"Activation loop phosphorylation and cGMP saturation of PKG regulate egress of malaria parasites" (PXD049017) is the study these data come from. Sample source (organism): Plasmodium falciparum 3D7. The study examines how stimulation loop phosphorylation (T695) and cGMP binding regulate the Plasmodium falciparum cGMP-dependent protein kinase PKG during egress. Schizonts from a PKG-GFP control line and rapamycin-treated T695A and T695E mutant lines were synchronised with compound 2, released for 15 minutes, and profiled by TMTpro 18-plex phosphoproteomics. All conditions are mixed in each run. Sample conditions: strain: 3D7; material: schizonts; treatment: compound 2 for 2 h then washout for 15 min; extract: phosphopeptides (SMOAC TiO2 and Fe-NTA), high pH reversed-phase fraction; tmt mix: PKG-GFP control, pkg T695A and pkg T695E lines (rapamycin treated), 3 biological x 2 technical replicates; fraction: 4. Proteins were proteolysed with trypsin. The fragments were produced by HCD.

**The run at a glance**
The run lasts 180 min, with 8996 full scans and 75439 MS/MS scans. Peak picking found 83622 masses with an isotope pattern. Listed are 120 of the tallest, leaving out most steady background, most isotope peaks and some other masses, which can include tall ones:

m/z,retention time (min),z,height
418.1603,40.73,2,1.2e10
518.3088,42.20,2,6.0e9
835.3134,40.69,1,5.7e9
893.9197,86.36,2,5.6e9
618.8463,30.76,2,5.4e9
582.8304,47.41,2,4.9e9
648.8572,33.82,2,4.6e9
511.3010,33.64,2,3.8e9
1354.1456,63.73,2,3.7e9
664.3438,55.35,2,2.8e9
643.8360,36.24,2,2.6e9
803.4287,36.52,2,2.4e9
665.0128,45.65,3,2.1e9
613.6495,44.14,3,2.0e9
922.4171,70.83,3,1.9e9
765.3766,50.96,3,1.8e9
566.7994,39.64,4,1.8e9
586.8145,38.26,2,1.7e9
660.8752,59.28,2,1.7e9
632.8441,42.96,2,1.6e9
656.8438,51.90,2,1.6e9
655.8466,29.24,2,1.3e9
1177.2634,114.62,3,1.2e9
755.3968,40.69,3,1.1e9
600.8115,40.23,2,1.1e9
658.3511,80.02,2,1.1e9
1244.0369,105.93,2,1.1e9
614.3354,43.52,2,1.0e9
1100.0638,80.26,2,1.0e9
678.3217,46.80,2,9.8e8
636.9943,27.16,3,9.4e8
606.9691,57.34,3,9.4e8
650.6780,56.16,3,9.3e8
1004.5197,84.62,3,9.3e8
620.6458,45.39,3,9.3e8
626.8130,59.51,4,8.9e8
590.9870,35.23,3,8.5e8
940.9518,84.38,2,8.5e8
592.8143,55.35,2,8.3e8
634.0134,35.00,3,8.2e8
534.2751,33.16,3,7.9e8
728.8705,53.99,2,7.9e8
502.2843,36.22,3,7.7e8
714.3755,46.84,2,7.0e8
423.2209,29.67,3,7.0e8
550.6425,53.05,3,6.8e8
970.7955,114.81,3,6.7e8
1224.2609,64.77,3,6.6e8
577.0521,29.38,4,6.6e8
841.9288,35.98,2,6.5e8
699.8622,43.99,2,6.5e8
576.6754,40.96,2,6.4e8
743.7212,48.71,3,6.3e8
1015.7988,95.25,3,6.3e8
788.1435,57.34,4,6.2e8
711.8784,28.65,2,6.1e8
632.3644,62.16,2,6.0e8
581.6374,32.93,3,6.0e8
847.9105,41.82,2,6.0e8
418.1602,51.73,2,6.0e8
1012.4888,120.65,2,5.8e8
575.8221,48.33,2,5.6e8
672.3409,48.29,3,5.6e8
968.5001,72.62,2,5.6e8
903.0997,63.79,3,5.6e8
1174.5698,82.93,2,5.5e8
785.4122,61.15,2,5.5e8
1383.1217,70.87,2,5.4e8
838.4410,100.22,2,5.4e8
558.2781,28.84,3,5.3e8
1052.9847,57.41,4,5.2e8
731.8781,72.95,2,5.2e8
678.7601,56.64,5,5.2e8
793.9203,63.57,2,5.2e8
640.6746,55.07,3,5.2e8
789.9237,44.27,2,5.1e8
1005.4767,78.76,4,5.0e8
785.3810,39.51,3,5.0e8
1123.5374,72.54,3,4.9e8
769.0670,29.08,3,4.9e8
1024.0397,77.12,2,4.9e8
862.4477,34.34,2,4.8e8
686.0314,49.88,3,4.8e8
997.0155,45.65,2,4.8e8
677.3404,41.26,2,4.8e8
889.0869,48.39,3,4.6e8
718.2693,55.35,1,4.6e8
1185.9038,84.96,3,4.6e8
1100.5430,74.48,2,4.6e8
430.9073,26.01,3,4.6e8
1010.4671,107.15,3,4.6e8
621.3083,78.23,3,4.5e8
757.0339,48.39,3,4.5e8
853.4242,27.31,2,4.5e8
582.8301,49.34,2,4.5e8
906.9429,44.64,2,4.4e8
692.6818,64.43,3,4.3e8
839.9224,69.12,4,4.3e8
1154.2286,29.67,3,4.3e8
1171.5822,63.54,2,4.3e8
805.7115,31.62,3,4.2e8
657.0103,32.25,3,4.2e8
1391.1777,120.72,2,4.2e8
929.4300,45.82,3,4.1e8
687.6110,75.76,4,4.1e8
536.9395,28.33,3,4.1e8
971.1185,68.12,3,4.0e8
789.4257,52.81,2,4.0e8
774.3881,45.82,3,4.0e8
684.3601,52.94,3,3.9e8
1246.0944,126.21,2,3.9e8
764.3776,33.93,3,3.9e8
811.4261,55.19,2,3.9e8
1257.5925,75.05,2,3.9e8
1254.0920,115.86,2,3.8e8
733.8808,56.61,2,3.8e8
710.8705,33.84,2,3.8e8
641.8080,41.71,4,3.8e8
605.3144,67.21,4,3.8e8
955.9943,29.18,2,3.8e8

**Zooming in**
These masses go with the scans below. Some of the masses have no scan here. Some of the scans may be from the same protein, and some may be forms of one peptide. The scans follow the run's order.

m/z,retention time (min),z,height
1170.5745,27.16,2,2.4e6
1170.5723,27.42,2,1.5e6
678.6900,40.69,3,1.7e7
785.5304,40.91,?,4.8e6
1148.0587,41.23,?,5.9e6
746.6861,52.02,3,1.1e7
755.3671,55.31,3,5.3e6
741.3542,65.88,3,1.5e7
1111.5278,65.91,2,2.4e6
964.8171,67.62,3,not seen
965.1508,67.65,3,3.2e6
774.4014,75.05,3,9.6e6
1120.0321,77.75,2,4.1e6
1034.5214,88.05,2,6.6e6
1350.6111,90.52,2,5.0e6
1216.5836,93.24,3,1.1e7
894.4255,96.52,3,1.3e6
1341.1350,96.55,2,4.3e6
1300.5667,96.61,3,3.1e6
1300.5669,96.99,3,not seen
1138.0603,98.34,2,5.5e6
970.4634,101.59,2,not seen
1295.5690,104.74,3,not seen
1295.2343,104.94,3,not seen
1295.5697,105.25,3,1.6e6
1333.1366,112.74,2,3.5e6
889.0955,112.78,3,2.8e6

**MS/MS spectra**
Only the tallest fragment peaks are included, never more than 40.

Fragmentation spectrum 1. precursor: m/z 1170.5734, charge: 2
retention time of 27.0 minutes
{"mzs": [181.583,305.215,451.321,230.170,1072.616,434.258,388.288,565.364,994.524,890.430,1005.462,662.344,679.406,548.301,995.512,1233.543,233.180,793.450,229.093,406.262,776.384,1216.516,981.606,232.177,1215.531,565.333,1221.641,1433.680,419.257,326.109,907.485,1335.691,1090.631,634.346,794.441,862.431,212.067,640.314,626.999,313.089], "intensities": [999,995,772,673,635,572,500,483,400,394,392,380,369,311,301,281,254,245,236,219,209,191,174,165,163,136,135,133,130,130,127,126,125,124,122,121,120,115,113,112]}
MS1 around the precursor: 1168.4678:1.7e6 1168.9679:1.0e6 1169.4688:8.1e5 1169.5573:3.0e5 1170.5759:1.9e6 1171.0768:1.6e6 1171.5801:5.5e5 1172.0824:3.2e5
Best hit: (tmtpro)-ENNNNN(deam)NNISNNNNK(tmtpro)
Certainty: very strong
Next best: none found
From: Uncharacterized protein (PF3D7_0515400, C0H4E0)
Ions assigned:
mz,ion
451.321,y1
565.364,y2
679.406,y3
793.450,y4
907.485,y5
994.524,y6
1335.691,y9
434.258,b1
548.301,b2
662.344,b3
776.384,b4
890.430,b5
1005.462,b6
1233.543,b8
1215.531,b8-H2O
1216.516,b8-NH3
406.262,a1
634.346,a3
862.431,a5
229.093,internal NN
305.215,intact tag

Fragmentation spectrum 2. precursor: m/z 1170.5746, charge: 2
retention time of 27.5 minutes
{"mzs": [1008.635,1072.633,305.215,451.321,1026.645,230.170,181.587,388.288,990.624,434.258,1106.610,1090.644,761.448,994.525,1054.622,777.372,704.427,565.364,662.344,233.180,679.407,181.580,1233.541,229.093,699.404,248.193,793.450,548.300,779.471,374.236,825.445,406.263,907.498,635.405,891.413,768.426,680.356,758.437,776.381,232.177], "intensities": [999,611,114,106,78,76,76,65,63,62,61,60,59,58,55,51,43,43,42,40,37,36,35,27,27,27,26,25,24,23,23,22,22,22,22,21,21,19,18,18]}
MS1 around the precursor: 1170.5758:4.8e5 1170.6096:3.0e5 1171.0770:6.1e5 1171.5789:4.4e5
Same precursor as scan 1 and at about the same time. A modification may sit on another residue here, which would move the fragments between the two sites. The peaks in common include that scan's b3, b8, y1, y2, y3, y4, y5 and y6.
Best hit: (tmtpro)-ENNN(deam)NNNNISNNNNK(tmtpro)
Certainty: moderate
Next best: (tmtpro)-ENNNN(deam)NNNISNNNNK(tmtpro), very weak
From: Uncharacterized protein (PF3D7_0515400, C0H4E0)
Ions assigned (top candidate):
mz,ion
451.321,y1
565.364,y2
679.407,y3
793.450,y4
907.498,y5
994.525,y6
434.258,b1
548.300,b2
662.344,b3
777.372,b4
891.413,b5
1233.541,b8
406.263,a1
305.215,intact tag

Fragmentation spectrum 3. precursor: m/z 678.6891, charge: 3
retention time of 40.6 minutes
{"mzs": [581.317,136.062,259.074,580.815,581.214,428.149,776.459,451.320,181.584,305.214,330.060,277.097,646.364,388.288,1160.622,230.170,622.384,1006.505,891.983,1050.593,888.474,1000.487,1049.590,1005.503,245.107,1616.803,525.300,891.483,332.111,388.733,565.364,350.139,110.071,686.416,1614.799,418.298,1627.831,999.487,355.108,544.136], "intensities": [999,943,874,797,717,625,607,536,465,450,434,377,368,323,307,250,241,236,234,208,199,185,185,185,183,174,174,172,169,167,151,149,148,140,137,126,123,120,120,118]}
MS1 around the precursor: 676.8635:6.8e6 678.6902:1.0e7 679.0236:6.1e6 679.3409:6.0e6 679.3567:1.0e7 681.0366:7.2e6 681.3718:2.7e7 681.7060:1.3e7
Best hit: (tmtpro)-LRESESAT(ph)PGGNK(tmtpro)
Certainty: very weak
Next best: (tmtpro)-LRES(ph)ESATPGGNK(tmtpro), very weak; (tmtpro)-LRESES(ph)ATPGGNK(tmtpro), very weak
From: Uncharacterized protein (PF3D7_0515400, C0H4E0)
Ions assigned (top candidate):
mz,ion
451.320,y1
565.364,y2
622.384,y3
776.459,y5
388.733,y5^2
418.298,b1
686.416,b3-NH3
1160.622,b8-H3PO4
580.815,b8-H3PO4^2
305.214,intact tag
581.317,b8-H3PO4^2 iso1

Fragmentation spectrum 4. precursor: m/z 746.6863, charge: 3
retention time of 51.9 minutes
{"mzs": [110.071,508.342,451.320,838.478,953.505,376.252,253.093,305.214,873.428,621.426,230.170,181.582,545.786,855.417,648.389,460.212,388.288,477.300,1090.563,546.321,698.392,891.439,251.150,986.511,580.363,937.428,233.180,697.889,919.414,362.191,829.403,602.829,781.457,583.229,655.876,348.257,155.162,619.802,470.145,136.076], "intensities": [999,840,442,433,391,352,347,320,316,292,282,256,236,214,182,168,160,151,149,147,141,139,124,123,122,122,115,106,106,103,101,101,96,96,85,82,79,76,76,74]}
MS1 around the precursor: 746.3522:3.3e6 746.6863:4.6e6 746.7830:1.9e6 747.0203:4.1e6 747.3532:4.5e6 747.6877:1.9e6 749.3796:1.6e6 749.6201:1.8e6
Best hit: (tmtpro)-ATS(ph)M(ox)EDIHDGC(cam)IGK(tmtpro)
Certainty: very strong
Next best: none found
From: Uncharacterized protein (PF3D7_1428900, Q8ILH5)
Ions assigned:
mz,ion
451.320,y1
508.342,y2
621.426,y3
781.457,y4
838.478,y5
953.505,y6
1090.563,y7
545.786,y7^2
376.252,b1
477.300,b2
546.321,b3-H3PO4
937.428,b6-H3PO4
348.257,a1
251.150,internal IH
253.093,internal HD
470.145,internal HDGC(cam)
110.071,imm H
305.214,intact tag

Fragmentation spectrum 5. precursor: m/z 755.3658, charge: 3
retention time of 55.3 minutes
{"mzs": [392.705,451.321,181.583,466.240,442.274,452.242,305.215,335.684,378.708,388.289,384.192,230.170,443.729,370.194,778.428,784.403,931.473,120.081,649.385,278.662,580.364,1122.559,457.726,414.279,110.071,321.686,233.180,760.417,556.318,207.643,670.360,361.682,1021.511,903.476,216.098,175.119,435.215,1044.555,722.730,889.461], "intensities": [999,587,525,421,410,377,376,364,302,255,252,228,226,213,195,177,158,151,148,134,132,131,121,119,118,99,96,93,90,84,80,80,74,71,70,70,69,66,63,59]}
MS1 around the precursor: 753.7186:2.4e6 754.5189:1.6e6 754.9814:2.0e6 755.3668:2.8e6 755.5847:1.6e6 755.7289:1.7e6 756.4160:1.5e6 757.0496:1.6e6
Best hit: (tmtpro)-HNNNFITNEES(ph)EK(tmtpro)
Certainty: very strong
Next best: none found
From: Uncharacterized protein (PF3D7_0419500, Q8I1P2)
Ions assigned:
mz,ion
451.321,y1
580.364,y2
442.274,b1
556.318,b2
278.662,b2^2
670.360,b3
335.684,b3^2
784.403,b4
392.705,b4^2
931.473,b5
466.240,b5^2
1044.555,b6
649.385,y3-H3PO4
778.428,y4-H3PO4
1021.511,y6-H3PO4
1122.559,y7-H3PO4
384.192,b4-NH3^2
457.726,b5-NH3^2
414.279,a1
903.476,a5
216.098,internal TN
110.071,imm H
120.081,imm F
305.215,intact tag

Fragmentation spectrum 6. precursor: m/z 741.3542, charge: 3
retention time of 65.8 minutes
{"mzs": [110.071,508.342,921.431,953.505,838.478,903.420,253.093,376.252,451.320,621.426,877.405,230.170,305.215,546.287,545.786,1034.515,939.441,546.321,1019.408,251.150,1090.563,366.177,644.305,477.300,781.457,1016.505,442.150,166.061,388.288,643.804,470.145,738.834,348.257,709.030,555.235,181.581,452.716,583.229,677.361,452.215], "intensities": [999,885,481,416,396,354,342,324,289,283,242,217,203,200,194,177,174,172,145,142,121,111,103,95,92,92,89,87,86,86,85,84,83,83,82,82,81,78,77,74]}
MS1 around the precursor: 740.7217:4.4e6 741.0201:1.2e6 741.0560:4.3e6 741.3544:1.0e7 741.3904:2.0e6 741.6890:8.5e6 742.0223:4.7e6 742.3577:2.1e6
Compared with scan 4, this peptide measures about 16.00 Da lighter. Shared peaks include scan 4's y1, y2, y3, y4, y5, y6, y7 and y7^2.
Best hit: (tmtpro)-ATS(ph)MEDIHDGC(cam)IGK(tmtpro)
Certainty: very strong
Next best: none found
From: Uncharacterized protein (PF3D7_1428900, Q8ILH5)
Ions assigned:
mz,ion
451.320,y1
508.342,y2
621.426,y3
781.457,y4
838.478,y5
953.505,y6
1090.563,y7
545.786,y7^2
376.252,b1
477.300,b2
1019.408,b6
546.321,b3-H3PO4
677.361,b4-H3PO4
921.431,b6-H3PO4
1034.515,b7-H3PO4
643.804,b9-H3PO4^2
348.257,a1
251.150,internal IH
253.093,internal HD
366.177,internal DIH
470.145,internal HDGC(cam)
110.071,imm H
305.215,intact tag
546.287,y7^2 iso1
644.305,b9-H3PO4^2 iso1

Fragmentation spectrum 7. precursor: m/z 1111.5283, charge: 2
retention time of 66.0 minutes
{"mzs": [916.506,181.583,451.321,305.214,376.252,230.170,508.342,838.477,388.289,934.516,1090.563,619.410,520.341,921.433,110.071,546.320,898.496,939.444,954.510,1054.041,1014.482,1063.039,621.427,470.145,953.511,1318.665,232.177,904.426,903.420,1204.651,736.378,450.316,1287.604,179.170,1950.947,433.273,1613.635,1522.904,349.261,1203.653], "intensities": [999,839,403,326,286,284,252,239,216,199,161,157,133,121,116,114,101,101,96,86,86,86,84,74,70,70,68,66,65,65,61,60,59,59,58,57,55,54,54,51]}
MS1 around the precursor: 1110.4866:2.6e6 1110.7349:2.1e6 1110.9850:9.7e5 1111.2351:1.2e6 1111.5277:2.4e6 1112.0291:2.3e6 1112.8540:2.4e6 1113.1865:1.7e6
Same neutral mass as scan 6, at another charge and at about the same time. Recurring here: that scan's b1, y1, y2, y3, y5, y6 and y7.
Best hit: (tmtpro)-ATS(ph)MEDIHDGC(cam)IGK(tmtpro)
Certainty: moderate
Next best: (tmtpro)-AT(ph)SMEDIHDGC(cam)IGK(tmtpro), very weak
From: Uncharacterized protein (PF3D7_1428900, Q8ILH5)
Ions assigned (top candidate):
mz,ion
451.321,y1
508.342,y2
621.427,y3
838.477,y5
953.511,y6
1090.563,y7
1203.653,y8
1318.665,y9
376.252,b1
546.320,b3-H3PO4
921.433,b6-H3PO4
470.145,internal HDGC(cam)
110.071,imm H
305.214,intact tag
1204.651,y8 iso1

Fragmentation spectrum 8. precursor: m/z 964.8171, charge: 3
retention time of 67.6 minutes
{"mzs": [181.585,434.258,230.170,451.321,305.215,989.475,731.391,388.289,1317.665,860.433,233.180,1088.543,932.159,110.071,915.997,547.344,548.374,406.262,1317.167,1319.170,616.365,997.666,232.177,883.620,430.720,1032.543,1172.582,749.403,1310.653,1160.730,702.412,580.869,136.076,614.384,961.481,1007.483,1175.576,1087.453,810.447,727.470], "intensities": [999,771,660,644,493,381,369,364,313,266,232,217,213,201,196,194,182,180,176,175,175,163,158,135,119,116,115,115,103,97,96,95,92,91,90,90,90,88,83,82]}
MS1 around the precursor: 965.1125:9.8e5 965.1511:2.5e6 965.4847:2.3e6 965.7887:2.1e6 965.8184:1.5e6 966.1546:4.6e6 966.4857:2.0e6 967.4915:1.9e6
Best hit: (tmtpro)-ELS(ph)DEEVSSENEYNK(tmtpro)K(tmtpro)
Certainty: very strong
Next best: none found
From: Serine/threonine-protein phosphatase (PF3D7_0925400, Q8I2Q4)
Ions assigned:
mz,ion
451.321,y1
883.620,y2
997.666,y3
1160.730,y4
580.869,y4^2
702.412,y6^2
810.447,y8^2
1032.543,y12^2
434.258,b1
547.344,b2
1087.453,b6
616.365,b3-H3PO4
731.391,b4-H3PO4
860.433,b5-H3PO4
989.475,b6-H3PO4
1088.543,b7-H3PO4
1175.576,b8-H3PO4
1172.582,b15-H3PO4^2
406.262,a1
932.159,parent-H3PO4^3
136.076,imm Y
305.215,intact tag

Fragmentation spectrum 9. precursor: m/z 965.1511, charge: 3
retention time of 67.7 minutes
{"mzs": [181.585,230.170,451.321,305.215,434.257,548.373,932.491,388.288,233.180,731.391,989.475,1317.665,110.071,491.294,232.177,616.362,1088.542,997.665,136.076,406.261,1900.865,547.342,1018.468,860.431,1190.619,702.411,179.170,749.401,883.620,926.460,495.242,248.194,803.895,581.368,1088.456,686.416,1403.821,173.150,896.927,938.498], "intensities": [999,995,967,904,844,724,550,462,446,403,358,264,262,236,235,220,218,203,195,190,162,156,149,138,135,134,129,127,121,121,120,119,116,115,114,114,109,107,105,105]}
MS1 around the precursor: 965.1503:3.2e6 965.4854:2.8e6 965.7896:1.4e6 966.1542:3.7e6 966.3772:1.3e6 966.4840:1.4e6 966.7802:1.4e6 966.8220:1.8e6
Best hit: (tmtpro)-ELS(ph)DEEVSSENEYNK(tmtpro)K(tmtpro) via the M+1 peak
Certainty: very strong
Next best: none found
From: Serine/threonine-protein phosphatase (PF3D7_0925400, Q8I2Q4)
Ions assigned:
mz,ion
451.321,y1
883.620,y2
997.665,y3
1403.821,y6
702.411,y6^2
434.257,b1
547.342,b2
616.362,b3-H3PO4
731.391,b4-H3PO4
860.431,b5-H3PO4
989.475,b6-H3PO4
1088.542,b7-H3PO4
406.261,a1
136.076,imm Y
305.215,intact tag

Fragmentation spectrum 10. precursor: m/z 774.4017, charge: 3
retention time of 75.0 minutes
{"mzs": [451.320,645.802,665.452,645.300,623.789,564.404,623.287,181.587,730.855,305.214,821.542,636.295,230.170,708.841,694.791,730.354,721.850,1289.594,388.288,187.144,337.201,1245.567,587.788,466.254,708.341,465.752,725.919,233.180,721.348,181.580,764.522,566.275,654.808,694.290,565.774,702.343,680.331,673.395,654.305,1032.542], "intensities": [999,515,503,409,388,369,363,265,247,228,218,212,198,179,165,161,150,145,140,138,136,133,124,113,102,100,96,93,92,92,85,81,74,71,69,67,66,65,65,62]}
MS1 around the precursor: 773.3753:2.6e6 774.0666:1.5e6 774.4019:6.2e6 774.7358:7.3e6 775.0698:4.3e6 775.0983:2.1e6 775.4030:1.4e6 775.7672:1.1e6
Best hit: (tmtpro)-PRDSTS(ph)EDDIGVTIK(tmtpro)
Certainty: weak
Next best: (tmtpro)-PRDS(ph)TSEDDIGVTIK(tmtpro), very weak; (tmtpro)-PRDST(ph)SEDDIGVTIK(tmtpro), very weak
From: Proliferating cell nuclear antigen 1 (PCNA1, P61074)
Ions assigned (top candidate):
mz,ion
451.320,y1
564.404,y2
665.452,y3
764.522,y4
821.542,y5
673.395,b3
337.201,b3^2
694.290,b9^2
465.752,b6-H3PO4^2
587.788,b8-H3PO4^2
1289.594,b9-H3PO4
645.300,b9-H3PO4^2
730.354,b11-H3PO4^2
305.214,intact tag
466.254,b6-H3PO4^2 iso1
645.802,b9-H3PO4^2 iso1
730.855,b11-H3PO4^2 iso1

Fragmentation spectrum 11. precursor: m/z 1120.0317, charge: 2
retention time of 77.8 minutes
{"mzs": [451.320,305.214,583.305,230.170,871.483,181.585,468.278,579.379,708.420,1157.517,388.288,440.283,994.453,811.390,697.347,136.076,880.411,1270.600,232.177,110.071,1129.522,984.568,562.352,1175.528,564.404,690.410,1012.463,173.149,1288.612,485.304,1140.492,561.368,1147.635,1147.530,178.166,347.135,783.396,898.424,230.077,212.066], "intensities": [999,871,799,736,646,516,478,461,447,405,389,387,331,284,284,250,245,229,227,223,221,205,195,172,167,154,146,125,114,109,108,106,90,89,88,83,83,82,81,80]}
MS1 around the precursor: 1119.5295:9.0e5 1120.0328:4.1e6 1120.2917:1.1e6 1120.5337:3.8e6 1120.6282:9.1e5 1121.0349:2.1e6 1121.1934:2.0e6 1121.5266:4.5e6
Best hit: (tmtpro)-YDNNS(ph)NYIYEQK(tmtpro)
Certainty: very strong
Next best: none found
From: Protein PFF0380w (PFF0380w, C6KSS5)
Ions assigned:
mz,ion
451.320,y1
579.379,y2
708.420,y3
871.483,y4
984.568,y5
1147.635,y6
468.278,b1
583.305,b2
697.347,b3
811.390,b4
561.368,y2-H2O
562.352,y2-NH3
690.410,y3-H2O
880.411,b5-H3PO4
994.453,b6-H3PO4
1157.517,b7-H3PO4
1270.600,b8-H3PO4
440.283,a1
783.396,a4
230.077,internal DN
136.076,imm Y
305.214,intact tag

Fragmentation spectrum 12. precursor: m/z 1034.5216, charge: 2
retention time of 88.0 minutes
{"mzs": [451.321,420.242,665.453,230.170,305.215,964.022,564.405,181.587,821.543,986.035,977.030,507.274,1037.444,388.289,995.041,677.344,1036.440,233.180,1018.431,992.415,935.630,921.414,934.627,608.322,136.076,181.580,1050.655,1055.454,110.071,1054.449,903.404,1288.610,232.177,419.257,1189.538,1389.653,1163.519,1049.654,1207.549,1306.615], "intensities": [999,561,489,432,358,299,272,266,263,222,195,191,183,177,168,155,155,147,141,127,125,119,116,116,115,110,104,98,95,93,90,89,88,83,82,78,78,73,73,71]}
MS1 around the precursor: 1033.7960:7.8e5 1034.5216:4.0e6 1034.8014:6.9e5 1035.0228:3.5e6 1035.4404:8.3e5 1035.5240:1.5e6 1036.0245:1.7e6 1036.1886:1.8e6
Best hit: (tmtpro)-DSTS(ph)EDDIGVTIK(tmtpro)
Certainty: very strong
Next best: none found
From: Proliferating cell nuclear antigen 1 (PCNA1, P61074)
Ions assigned:
mz,ion
451.321,y1
564.405,y2
665.453,y3
821.543,y5
934.627,y6
1049.654,y7
420.242,b1
507.274,b2
608.322,b3
677.344,b4-H3PO4
921.414,b6-H3PO4
1036.440,b7-H3PO4
305.215,intact tag
935.630,y6 iso1
1037.444,b7-H3PO4 iso1

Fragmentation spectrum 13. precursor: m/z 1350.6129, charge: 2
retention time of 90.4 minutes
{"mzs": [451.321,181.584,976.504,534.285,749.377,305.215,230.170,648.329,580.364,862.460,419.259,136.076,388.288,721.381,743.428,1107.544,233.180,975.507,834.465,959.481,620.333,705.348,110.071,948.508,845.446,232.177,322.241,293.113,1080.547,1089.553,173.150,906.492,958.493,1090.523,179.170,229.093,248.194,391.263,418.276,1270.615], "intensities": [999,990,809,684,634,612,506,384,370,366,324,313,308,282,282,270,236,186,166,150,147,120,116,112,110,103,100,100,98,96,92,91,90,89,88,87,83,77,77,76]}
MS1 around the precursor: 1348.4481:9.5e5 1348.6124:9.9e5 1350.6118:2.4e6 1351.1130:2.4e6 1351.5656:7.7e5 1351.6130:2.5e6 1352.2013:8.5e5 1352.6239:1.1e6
Best hit: (tmtpro)-NDNTLNMYENNS(ph)YYEK(tmtpro)
Certainty: very strong
Next best: none found
From: Uncharacterized protein (PF3D7_0419500, Q8I1P2)
Ions assigned:
mz,ion
451.321,y1
580.364,y2
743.428,y3
906.492,y4
419.259,b1
534.285,b2
648.329,b3
749.377,b4
862.460,b5
976.504,b6
1107.544,b7
1270.615,b8
975.507,y5-H3PO4
958.493,b6-H2O
959.481,b6-NH3
1090.523,b7-NH3
391.263,a1
620.333,a3
721.381,a4
834.465,a5
948.508,a6
229.093,internal NN
293.113,internal YE
136.076,imm Y
305.215,intact tag

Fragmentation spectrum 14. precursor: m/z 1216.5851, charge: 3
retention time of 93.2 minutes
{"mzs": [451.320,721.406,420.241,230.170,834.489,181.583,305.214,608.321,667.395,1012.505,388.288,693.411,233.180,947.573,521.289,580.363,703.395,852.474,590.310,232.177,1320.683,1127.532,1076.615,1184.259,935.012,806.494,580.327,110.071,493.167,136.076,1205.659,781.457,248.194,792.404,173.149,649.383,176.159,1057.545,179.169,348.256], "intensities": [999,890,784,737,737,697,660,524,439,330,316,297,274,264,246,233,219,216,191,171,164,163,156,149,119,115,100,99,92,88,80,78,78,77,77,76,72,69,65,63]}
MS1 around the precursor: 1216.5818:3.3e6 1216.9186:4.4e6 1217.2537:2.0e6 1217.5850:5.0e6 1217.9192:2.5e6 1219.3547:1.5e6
Best hit: (tmtpro)-DTSLIIEEDK(tmtpro)DEDS(ph)ELDC(cam)GQSEK(tmtpro)
Certainty: very strong
Next best: none found
From: Serine/threonine-protein phosphatase (PF3D7_0925400, Q8I2Q4)
Ions assigned:
mz,ion
451.320,y1
580.363,y2
667.395,y3
852.474,y5
1012.505,y6
1127.532,y7
420.241,b1
521.289,b2
608.321,b3
721.406,b4
834.489,b5
947.573,b6
1076.615,b7
1205.659,b8
1320.683,b9
649.383,y3-H2O
590.310,b3-H2O
703.395,b4-H2O
580.327,a3
693.411,a4
806.494,a5
792.404,internal EDK(tmtpro)D
305.214,intact tag

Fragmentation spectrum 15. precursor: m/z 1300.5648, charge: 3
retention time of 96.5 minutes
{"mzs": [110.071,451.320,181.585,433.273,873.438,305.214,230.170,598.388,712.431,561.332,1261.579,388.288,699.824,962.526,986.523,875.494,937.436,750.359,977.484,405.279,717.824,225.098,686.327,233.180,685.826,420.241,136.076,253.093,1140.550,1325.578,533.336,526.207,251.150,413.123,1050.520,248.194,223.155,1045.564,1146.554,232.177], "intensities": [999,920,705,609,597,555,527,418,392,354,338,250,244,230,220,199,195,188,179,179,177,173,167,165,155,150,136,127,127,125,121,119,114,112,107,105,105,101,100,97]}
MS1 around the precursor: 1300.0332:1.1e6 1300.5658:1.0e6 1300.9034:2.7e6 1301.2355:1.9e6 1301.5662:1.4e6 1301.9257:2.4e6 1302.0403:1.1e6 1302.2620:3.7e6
Best hit: (tmtpro)-QQM(ox)NDIC(cam)DHINS(ph)DSFIEDNNM(ox)SYNFK(tmtpro)
Certainty: weak
Next best: (tmtpro)-QQM(ox)NDIC(cam)DHINSDS(ph)FIEDNNM(ox)SYNFK(tmtpro), weak
From: Phosphopantetheine adenylyltransferase, putative (PF3D7_0704700, Q8IC23)
Ions assigned (top candidate):
mz,ion
451.320,y1
598.388,y2
712.431,y3
875.494,y4
962.526,y5
433.273,b1
561.332,b2
937.436,b5
1050.520,b6
1325.578,b8
1045.564,y6-CH4SO
873.438,b5-CH4SO
986.523,b6-CH4SO
1146.554,b7-CH4SO
1261.579,b8-CH4SO
405.279,a1
533.336,a2
223.155,internal HI-CO
225.098,internal DH-CO
251.150,internal HI
253.093,internal DH
413.123,internal C(cam)DH
526.207,internal IC(cam)DH
110.071,imm H
136.076,imm Y
305.214,intact tag

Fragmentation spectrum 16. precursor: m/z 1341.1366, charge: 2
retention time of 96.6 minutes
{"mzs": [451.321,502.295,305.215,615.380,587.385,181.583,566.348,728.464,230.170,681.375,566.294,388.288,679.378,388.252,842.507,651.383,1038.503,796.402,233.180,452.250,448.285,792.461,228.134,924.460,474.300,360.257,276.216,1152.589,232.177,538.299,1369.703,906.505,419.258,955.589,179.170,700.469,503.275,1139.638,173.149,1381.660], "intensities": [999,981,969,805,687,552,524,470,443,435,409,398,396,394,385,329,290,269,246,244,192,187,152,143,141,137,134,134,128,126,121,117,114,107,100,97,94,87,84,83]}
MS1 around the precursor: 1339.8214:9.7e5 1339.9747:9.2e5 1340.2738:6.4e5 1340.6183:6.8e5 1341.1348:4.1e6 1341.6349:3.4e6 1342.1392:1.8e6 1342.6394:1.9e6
Best hit: (tmtpro)-M(ox)NIINLS(ph)DNDINQDDDK(tmtpro)
Certainty: very strong
Next best: none found
From: Uncharacterized protein (PF3D7_0419500, Q8I1P2)
Ions assigned:
mz,ion
451.321,y1
566.348,y2
681.375,y3
796.402,y4
924.460,y5
1038.503,y6
452.250,b1
566.294,b2
679.378,b3
792.461,b4
906.505,b5
502.295,b2-CH4SO
615.380,b3-CH4SO
728.464,b4-CH4SO
842.507,b5-CH4SO
955.589,b6-CH4SO
538.299,a2
651.383,a3
305.215,intact tag

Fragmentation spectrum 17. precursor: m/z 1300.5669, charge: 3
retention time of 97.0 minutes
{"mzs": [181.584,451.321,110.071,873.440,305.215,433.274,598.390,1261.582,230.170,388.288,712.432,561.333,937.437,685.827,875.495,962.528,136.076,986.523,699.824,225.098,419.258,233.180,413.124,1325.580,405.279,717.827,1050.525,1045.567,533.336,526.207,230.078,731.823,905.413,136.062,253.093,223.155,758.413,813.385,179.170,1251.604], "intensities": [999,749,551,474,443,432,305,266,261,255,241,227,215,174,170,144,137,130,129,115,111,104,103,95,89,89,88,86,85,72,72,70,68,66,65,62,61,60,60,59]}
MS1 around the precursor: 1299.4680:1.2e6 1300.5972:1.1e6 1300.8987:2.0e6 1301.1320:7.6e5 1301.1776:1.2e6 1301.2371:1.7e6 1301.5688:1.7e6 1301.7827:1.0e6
Best hit: (tmtpro)-QQM(ox)NDIC(cam)DHINS(ph)DSFIEDNNM(ox)SYNFK(tmtpro)
Certainty: weak
Next best: (tmtpro)-QQM(ox)NDIC(cam)DHINSDS(ph)FIEDNNM(ox)SYNFK(tmtpro), weak
From: Phosphopantetheine adenylyltransferase, putative (PF3D7_0704700, Q8IC23)
Ions assigned (top candidate):
mz,ion
451.321,y1
598.390,y2
712.432,y3
875.495,y4
962.528,y5
433.274,b1
561.333,b2
937.437,b5
1050.525,b6
1325.580,b8
731.823,b9^2
1045.567,y6-CH4SO
758.413,b4-CH4SO
873.440,b5-CH4SO
986.523,b6-CH4SO
1261.582,b8-CH4SO
405.279,a1
533.336,a2
225.098,internal DH-CO
230.078,internal ND
253.093,internal DH
413.124,internal C(cam)DH
526.207,internal IC(cam)DH
110.071,imm H
136.076,imm Y
305.215,intact tag

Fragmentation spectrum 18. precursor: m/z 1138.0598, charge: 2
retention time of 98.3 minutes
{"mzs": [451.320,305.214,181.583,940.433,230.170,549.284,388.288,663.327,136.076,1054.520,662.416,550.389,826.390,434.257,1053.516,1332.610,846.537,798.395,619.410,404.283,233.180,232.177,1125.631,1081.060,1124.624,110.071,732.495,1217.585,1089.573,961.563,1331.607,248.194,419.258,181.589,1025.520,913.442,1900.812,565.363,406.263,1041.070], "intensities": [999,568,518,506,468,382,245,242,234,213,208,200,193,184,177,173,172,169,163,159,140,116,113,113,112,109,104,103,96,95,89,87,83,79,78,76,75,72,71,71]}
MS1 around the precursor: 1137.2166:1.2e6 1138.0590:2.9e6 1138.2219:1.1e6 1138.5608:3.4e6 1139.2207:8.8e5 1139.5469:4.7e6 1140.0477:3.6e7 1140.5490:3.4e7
Best hit: (tmtpro)-EDNYNIYDNLS(ph)VK(tmtpro)
Certainty: very strong
Next best: none found
From: Serine/threonine-protein phosphatase (PF3D7_0925400, Q8I2Q4)
Ions assigned:
mz,ion
451.320,y1
550.389,y2
434.257,b1
549.284,b2
663.327,b3
826.390,b4
940.433,b5
1053.516,b6
1331.607,b8
619.410,y3-H3PO4
732.495,y4-H3PO4
846.537,y5-H3PO4
961.563,y6-H3PO4
1124.624,y7-H3PO4
798.395,y10-NH3^2
406.263,a1
1025.520,a6
136.076,imm Y
305.214,intact tag
1054.520,b6 iso1
1125.631,y7-H3PO4 iso1

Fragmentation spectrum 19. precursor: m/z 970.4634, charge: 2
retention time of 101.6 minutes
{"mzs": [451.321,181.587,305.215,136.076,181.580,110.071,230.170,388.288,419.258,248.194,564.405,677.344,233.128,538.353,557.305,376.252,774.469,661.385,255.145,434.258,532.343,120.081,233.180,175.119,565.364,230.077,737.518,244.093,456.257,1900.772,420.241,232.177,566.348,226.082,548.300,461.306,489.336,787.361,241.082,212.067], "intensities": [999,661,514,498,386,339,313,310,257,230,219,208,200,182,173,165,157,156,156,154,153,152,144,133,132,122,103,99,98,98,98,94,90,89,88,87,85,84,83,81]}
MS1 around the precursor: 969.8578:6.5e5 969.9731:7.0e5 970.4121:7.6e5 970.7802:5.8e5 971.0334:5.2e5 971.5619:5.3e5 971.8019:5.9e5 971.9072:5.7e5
Best hit: unassigned

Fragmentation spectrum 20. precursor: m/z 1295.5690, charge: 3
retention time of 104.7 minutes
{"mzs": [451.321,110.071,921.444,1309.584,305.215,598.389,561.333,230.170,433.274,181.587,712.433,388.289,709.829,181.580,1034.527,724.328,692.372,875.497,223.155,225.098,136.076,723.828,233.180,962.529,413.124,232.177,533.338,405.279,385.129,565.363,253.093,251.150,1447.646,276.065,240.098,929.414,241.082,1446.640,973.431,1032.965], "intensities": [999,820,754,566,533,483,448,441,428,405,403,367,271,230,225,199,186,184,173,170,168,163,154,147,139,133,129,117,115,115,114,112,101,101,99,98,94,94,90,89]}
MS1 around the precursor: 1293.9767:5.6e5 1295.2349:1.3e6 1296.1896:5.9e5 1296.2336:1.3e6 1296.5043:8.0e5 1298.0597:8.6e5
Best hit: (tmtpro)-QQMNDIC(cam)DHINS(ph)DSFIEDNNM(ox)SYNFK(tmtpro) via the M+1 peak
Certainty: moderate
Next best: (tmtpro)-QQMNDIC(cam)DHINSDS(ph)FIEDNNM(ox)SYNFK(tmtpro) via the M+1 peak, very weak
From: Phosphopantetheine adenylyltransferase, putative (PF3D7_0704700, Q8IC23)
Ions assigned (top candidate):
mz,ion
451.321,y1
598.389,y2
712.433,y3
875.497,y4
962.529,y5
433.274,b1
561.333,b2
692.372,b3
921.444,b5
1034.527,b6
1309.584,b8
1446.640,b9
723.828,b9^2
929.414,b13-H3PO4^2
405.279,a1
533.338,a2
223.155,internal HI-CO
225.098,internal DH-CO
251.150,internal HI
253.093,internal DH
276.065,internal C(cam)D
413.124,internal C(cam)DH
110.071,imm H
136.076,imm Y
305.215,intact tag
724.328,b9^2 iso1
1447.646,b9 iso1

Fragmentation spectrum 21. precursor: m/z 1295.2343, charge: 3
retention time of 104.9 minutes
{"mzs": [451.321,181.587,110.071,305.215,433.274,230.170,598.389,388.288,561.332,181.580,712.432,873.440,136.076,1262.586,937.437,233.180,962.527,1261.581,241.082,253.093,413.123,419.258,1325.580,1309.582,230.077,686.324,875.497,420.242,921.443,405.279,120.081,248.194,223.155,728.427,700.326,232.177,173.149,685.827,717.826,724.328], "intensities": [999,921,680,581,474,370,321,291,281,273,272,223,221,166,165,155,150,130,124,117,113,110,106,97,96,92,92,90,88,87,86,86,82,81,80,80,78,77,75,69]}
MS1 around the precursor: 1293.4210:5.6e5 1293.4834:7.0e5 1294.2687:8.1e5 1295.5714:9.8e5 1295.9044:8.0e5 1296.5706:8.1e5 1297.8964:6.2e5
Best hit: (tmtpro)-QQM(ox)NDIC(cam)DHINS(ph)DSFIEDNNMSYNFK(tmtpro)
Certainty: moderate
Next best: (tmtpro)-QQMNDIC(cam)DHINS(ph)DSFIEDNNM(ox)SYNFK(tmtpro), very weak; (tmtpro)-QQMNDIC(cam)DHINSDS(ph)FIEDNNM(ox)SYNFK(tmtpro), very weak
From: Phosphopantetheine adenylyltransferase, putative (PF3D7_0704700, Q8IC23)
Ions assigned (top candidate):
mz,ion
451.321,y1
598.389,y2
712.432,y3
875.497,y4
962.527,y5
433.274,b1
561.332,b2
937.437,b5
1325.580,b8
873.440,b5-CH4SO
1261.581,b8-CH4SO
405.279,a1
1262.586,parent-H3PO4^3
230.077,internal ND
253.093,internal DH
413.123,internal C(cam)DH
110.071,imm H
120.081,imm F
136.076,imm Y
305.215,intact tag

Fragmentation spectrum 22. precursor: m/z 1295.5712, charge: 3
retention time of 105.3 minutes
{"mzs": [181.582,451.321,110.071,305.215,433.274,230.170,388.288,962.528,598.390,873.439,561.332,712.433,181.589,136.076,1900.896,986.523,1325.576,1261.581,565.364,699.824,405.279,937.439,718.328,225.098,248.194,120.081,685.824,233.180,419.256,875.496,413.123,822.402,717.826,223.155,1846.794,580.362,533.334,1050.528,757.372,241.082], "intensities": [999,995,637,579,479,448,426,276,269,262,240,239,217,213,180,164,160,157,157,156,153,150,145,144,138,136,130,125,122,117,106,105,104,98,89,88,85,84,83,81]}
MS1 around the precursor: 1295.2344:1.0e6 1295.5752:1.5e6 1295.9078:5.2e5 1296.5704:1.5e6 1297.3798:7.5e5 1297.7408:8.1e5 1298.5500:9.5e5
Best hit: (tmtpro)-QQM(ox)NDIC(cam)DHINS(ph)DSFIEDNNMSYNFK(tmtpro) via the M+1 peak
Certainty: weak
Next best: (tmtpro)-QQM(ox)NDIC(cam)DHINSDS(ph)FIEDNNMSYNFK(tmtpro) via the M+1 peak, weak
From: Phosphopantetheine adenylyltransferase, putative (PF3D7_0704700, Q8IC23)
Ions assigned (top candidate):
mz,ion
451.321,y1
598.390,y2
712.433,y3
875.496,y4
962.528,y5
433.274,b1
561.332,b2
937.439,b5
1050.528,b6
1325.576,b8
873.439,b5-CH4SO
986.523,b6-CH4SO
1261.581,b8-CH4SO
405.279,a1
533.334,a2
413.123,internal C(cam)DH
110.071,imm H
120.081,imm F
136.076,imm Y
305.215,intact tag

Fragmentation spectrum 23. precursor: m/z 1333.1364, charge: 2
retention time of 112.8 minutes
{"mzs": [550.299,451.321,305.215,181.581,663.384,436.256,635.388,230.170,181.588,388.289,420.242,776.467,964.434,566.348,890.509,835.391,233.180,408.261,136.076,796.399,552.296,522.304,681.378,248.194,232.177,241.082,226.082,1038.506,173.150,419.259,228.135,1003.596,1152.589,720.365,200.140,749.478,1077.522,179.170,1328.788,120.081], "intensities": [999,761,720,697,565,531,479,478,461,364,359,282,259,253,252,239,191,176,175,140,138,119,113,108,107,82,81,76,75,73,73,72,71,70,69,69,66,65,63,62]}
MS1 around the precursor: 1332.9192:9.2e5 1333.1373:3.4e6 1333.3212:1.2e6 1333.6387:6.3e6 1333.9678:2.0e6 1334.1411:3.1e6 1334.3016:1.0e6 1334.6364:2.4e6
Compared with scan 16, the neutral mass is about 16.00 Da lighter. Recurring here: that scan's y1, y2, y3, y4 and y6. Shifted by that mass: that scan's b1 to 436.256, b2 to 550.299, b3 to 663.384, b4 to 776.467, b5 to 890.509.
Best hit: (tmtpro)-MNIINLS(ph)DNDINQDDDK(tmtpro)
Certainty: very strong
Next best: none found
From: Uncharacterized protein (PF3D7_0419500, Q8I1P2)
Ions assigned:
mz,ion
451.321,y1
566.348,y2
681.378,y3
796.399,y4
1038.506,y6
436.256,b1
550.299,b2
663.384,b3
776.467,b4
890.509,b5
1003.596,b6
1152.589,b7-H2O
408.261,a1
522.304,a2
635.388,a3
200.140,internal NI-CO
228.135,internal NI
305.215,intact tag

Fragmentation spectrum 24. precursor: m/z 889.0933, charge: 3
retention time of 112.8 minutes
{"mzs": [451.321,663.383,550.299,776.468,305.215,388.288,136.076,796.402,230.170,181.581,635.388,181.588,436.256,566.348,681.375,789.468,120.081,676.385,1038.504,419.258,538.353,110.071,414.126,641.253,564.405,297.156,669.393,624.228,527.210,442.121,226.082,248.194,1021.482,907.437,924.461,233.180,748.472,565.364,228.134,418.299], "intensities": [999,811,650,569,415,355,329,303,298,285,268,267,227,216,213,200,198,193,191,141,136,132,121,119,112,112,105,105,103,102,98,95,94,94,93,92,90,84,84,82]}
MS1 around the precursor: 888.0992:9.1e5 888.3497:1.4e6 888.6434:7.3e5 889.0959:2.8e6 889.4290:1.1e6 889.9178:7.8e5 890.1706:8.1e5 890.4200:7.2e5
Same neutral mass as scan 23, in a different charge state and at about the same time. Recurring here: scan 23's b2, b3, b4, y1, y2, y3, y4 and y6.
Best hit: (tmtpro)-MNIINLS(ph)DNDINQDDDK(tmtpro)
Certainty: very strong
Next best: none found
From: Uncharacterized protein (PF3D7_0419500, Q8I1P2)
Ions assigned:
mz,ion
451.321,y1
566.348,y2
681.375,y3
796.402,y4
924.461,y5
1038.504,y6
436.256,b1
550.299,b2
663.383,b3
776.468,b4
907.437,y5-NH3
1021.482,y6-NH3
635.388,a3
748.472,a4
228.134,internal NI
305.215,intact tag

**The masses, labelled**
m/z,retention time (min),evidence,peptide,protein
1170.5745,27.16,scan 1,(tmtpro)-ENNNNN(deam)NNISNNNNK(tmtpro),Uncharacterized protein (C0H4E0)
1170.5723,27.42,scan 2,(tmtpro)-ENNN(deam)NNNNISNNNNK(tmtpro) (site uncertain),Uncharacterized protein (C0H4E0)
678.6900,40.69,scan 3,(tmtpro)-LRESESAT(ph)PGGNK(tmtpro) (site uncertain),Uncharacterized protein (C0H4E0)
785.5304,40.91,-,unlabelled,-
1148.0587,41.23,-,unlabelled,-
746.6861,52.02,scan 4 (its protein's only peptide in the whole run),(tmtpro)-ATS(ph)M(ox)EDIHDGC(cam)IGK(tmtpro),Uncharacterized protein (Q8ILH5) (rests on one peptide)
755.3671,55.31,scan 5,(tmtpro)-HNNNFITNEES(ph)EK(tmtpro),Uncharacterized protein (Q8I1P2)
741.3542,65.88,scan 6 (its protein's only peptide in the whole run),(tmtpro)-ATS(ph)MEDIHDGC(cam)IGK(tmtpro),Uncharacterized protein (Q8ILH5) (rests on one peptide)
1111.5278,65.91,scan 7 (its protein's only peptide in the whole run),(tmtpro)-ATS(ph)MEDIHDGC(cam)IGK(tmtpro) (site uncertain),Uncharacterized protein (Q8ILH5) (rests on one peptide)
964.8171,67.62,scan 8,(tmtpro)-ELS(ph)DEEVSSENEYNK(tmtpro)K(tmtpro),Serine/threonine-protein phosphatase (Q8I2Q4)
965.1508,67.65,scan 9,(tmtpro)-ELS(ph)DEEVSSENEYNK(tmtpro)K(tmtpro) via the M+1 peak,Serine/threonine-protein phosphatase (Q8I2Q4)
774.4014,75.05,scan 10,(tmtpro)-PRDSTS(ph)EDDIGVTIK(tmtpro) (site uncertain),PCNA1
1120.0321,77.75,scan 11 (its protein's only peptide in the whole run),(tmtpro)-YDNNS(ph)NYIYEQK(tmtpro),PFF0380w (rests on one peptide)
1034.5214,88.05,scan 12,(tmtpro)-DSTS(ph)EDDIGVTIK(tmtpro),PCNA1
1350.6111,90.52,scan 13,(tmtpro)-NDNTLNMYENNS(ph)YYEK(tmtpro),Uncharacterized protein (Q8I1P2)
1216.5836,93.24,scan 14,(tmtpro)-DTSLIIEEDK(tmtpro)DEDS(ph)ELDC(cam)GQSEK(tmtpro),Serine/threonine-protein phosphatase (Q8I2Q4)
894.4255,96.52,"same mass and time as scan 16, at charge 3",(tmtpro)-M(ox)NIINLS(ph)DNDINQDDDK(tmtpro),Uncharacterized protein (Q8I1P2)
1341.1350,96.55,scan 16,(tmtpro)-M(ox)NIINLS(ph)DNDINQDDDK(tmtpro),Uncharacterized protein (Q8I1P2)
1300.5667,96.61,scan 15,(tmtpro)-QQM(ox)NDIC(cam)DHINS(ph)DSFIEDNNM(ox)SYNFK(tmtpro) (site uncertain),"Phosphopantetheine adenylyltransferase, putative (Q8IC23)"
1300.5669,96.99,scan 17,(tmtpro)-QQM(ox)NDIC(cam)DHINS(ph)DSFIEDNNM(ox)SYNFK(tmtpro) (site uncertain),"Phosphopantetheine adenylyltransferase, putative (Q8IC23)"
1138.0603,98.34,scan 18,(tmtpro)-EDNYNIYDNLS(ph)VK(tmtpro),Serine/threonine-protein phosphatase (Q8I2Q4)
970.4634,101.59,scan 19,unlabelled,-
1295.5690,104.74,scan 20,(tmtpro)-QQMNDIC(cam)DHINS(ph)DSFIEDNNM(ox)SYNFK(tmtpro) via the M+1 peak (site uncertain),"Phosphopantetheine adenylyltransferase, putative (Q8IC23)"
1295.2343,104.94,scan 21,(tmtpro)-QQM(ox)NDIC(cam)DHINS(ph)DSFIEDNNMSYNFK(tmtpro) (site uncertain),"Phosphopantetheine adenylyltransferase, putative (Q8IC23)"
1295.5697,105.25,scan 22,(tmtpro)-QQM(ox)NDIC(cam)DHINS(ph)DSFIEDNNMSYNFK(tmtpro) via the M+1 peak (site uncertain),"Phosphopantetheine adenylyltransferase, putative (Q8IC23)"
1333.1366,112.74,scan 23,(tmtpro)-MNIINLS(ph)DNDINQDDDK(tmtpro),Uncharacterized protein (Q8I1P2)
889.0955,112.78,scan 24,(tmtpro)-MNIINLS(ph)DNDINQDDDK(tmtpro),Uncharacterized protein (Q8I1P2)

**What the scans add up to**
- Scans 1, 2 and 3: 2 peptides of Uncharacterized protein (PF3D7_0515400, C0H4E0). These scans cover residues 218-230 and 342-356 of its 761 residues.
- Scans 5, 13, 16, 23 and 24: 3 peptides of Uncharacterized protein (PF3D7_0419500, Q8I1P2). These scans cover residues 82-94, 167-182 and 188-204 of its 536 residues.
- Scans 8, 9, 14 and 18: 3 peptides of Serine/threonine-protein phosphatase (PF3D7_0925400, Q8I2Q4). These scans cover residues 43-65 and 85-113 of its 466 residues.
- Scans 10 and 12: 2 peptides of Proliferating cell nuclear antigen 1 (PCNA1, P61074). These scans cover residues 186-200 of its 274 residues.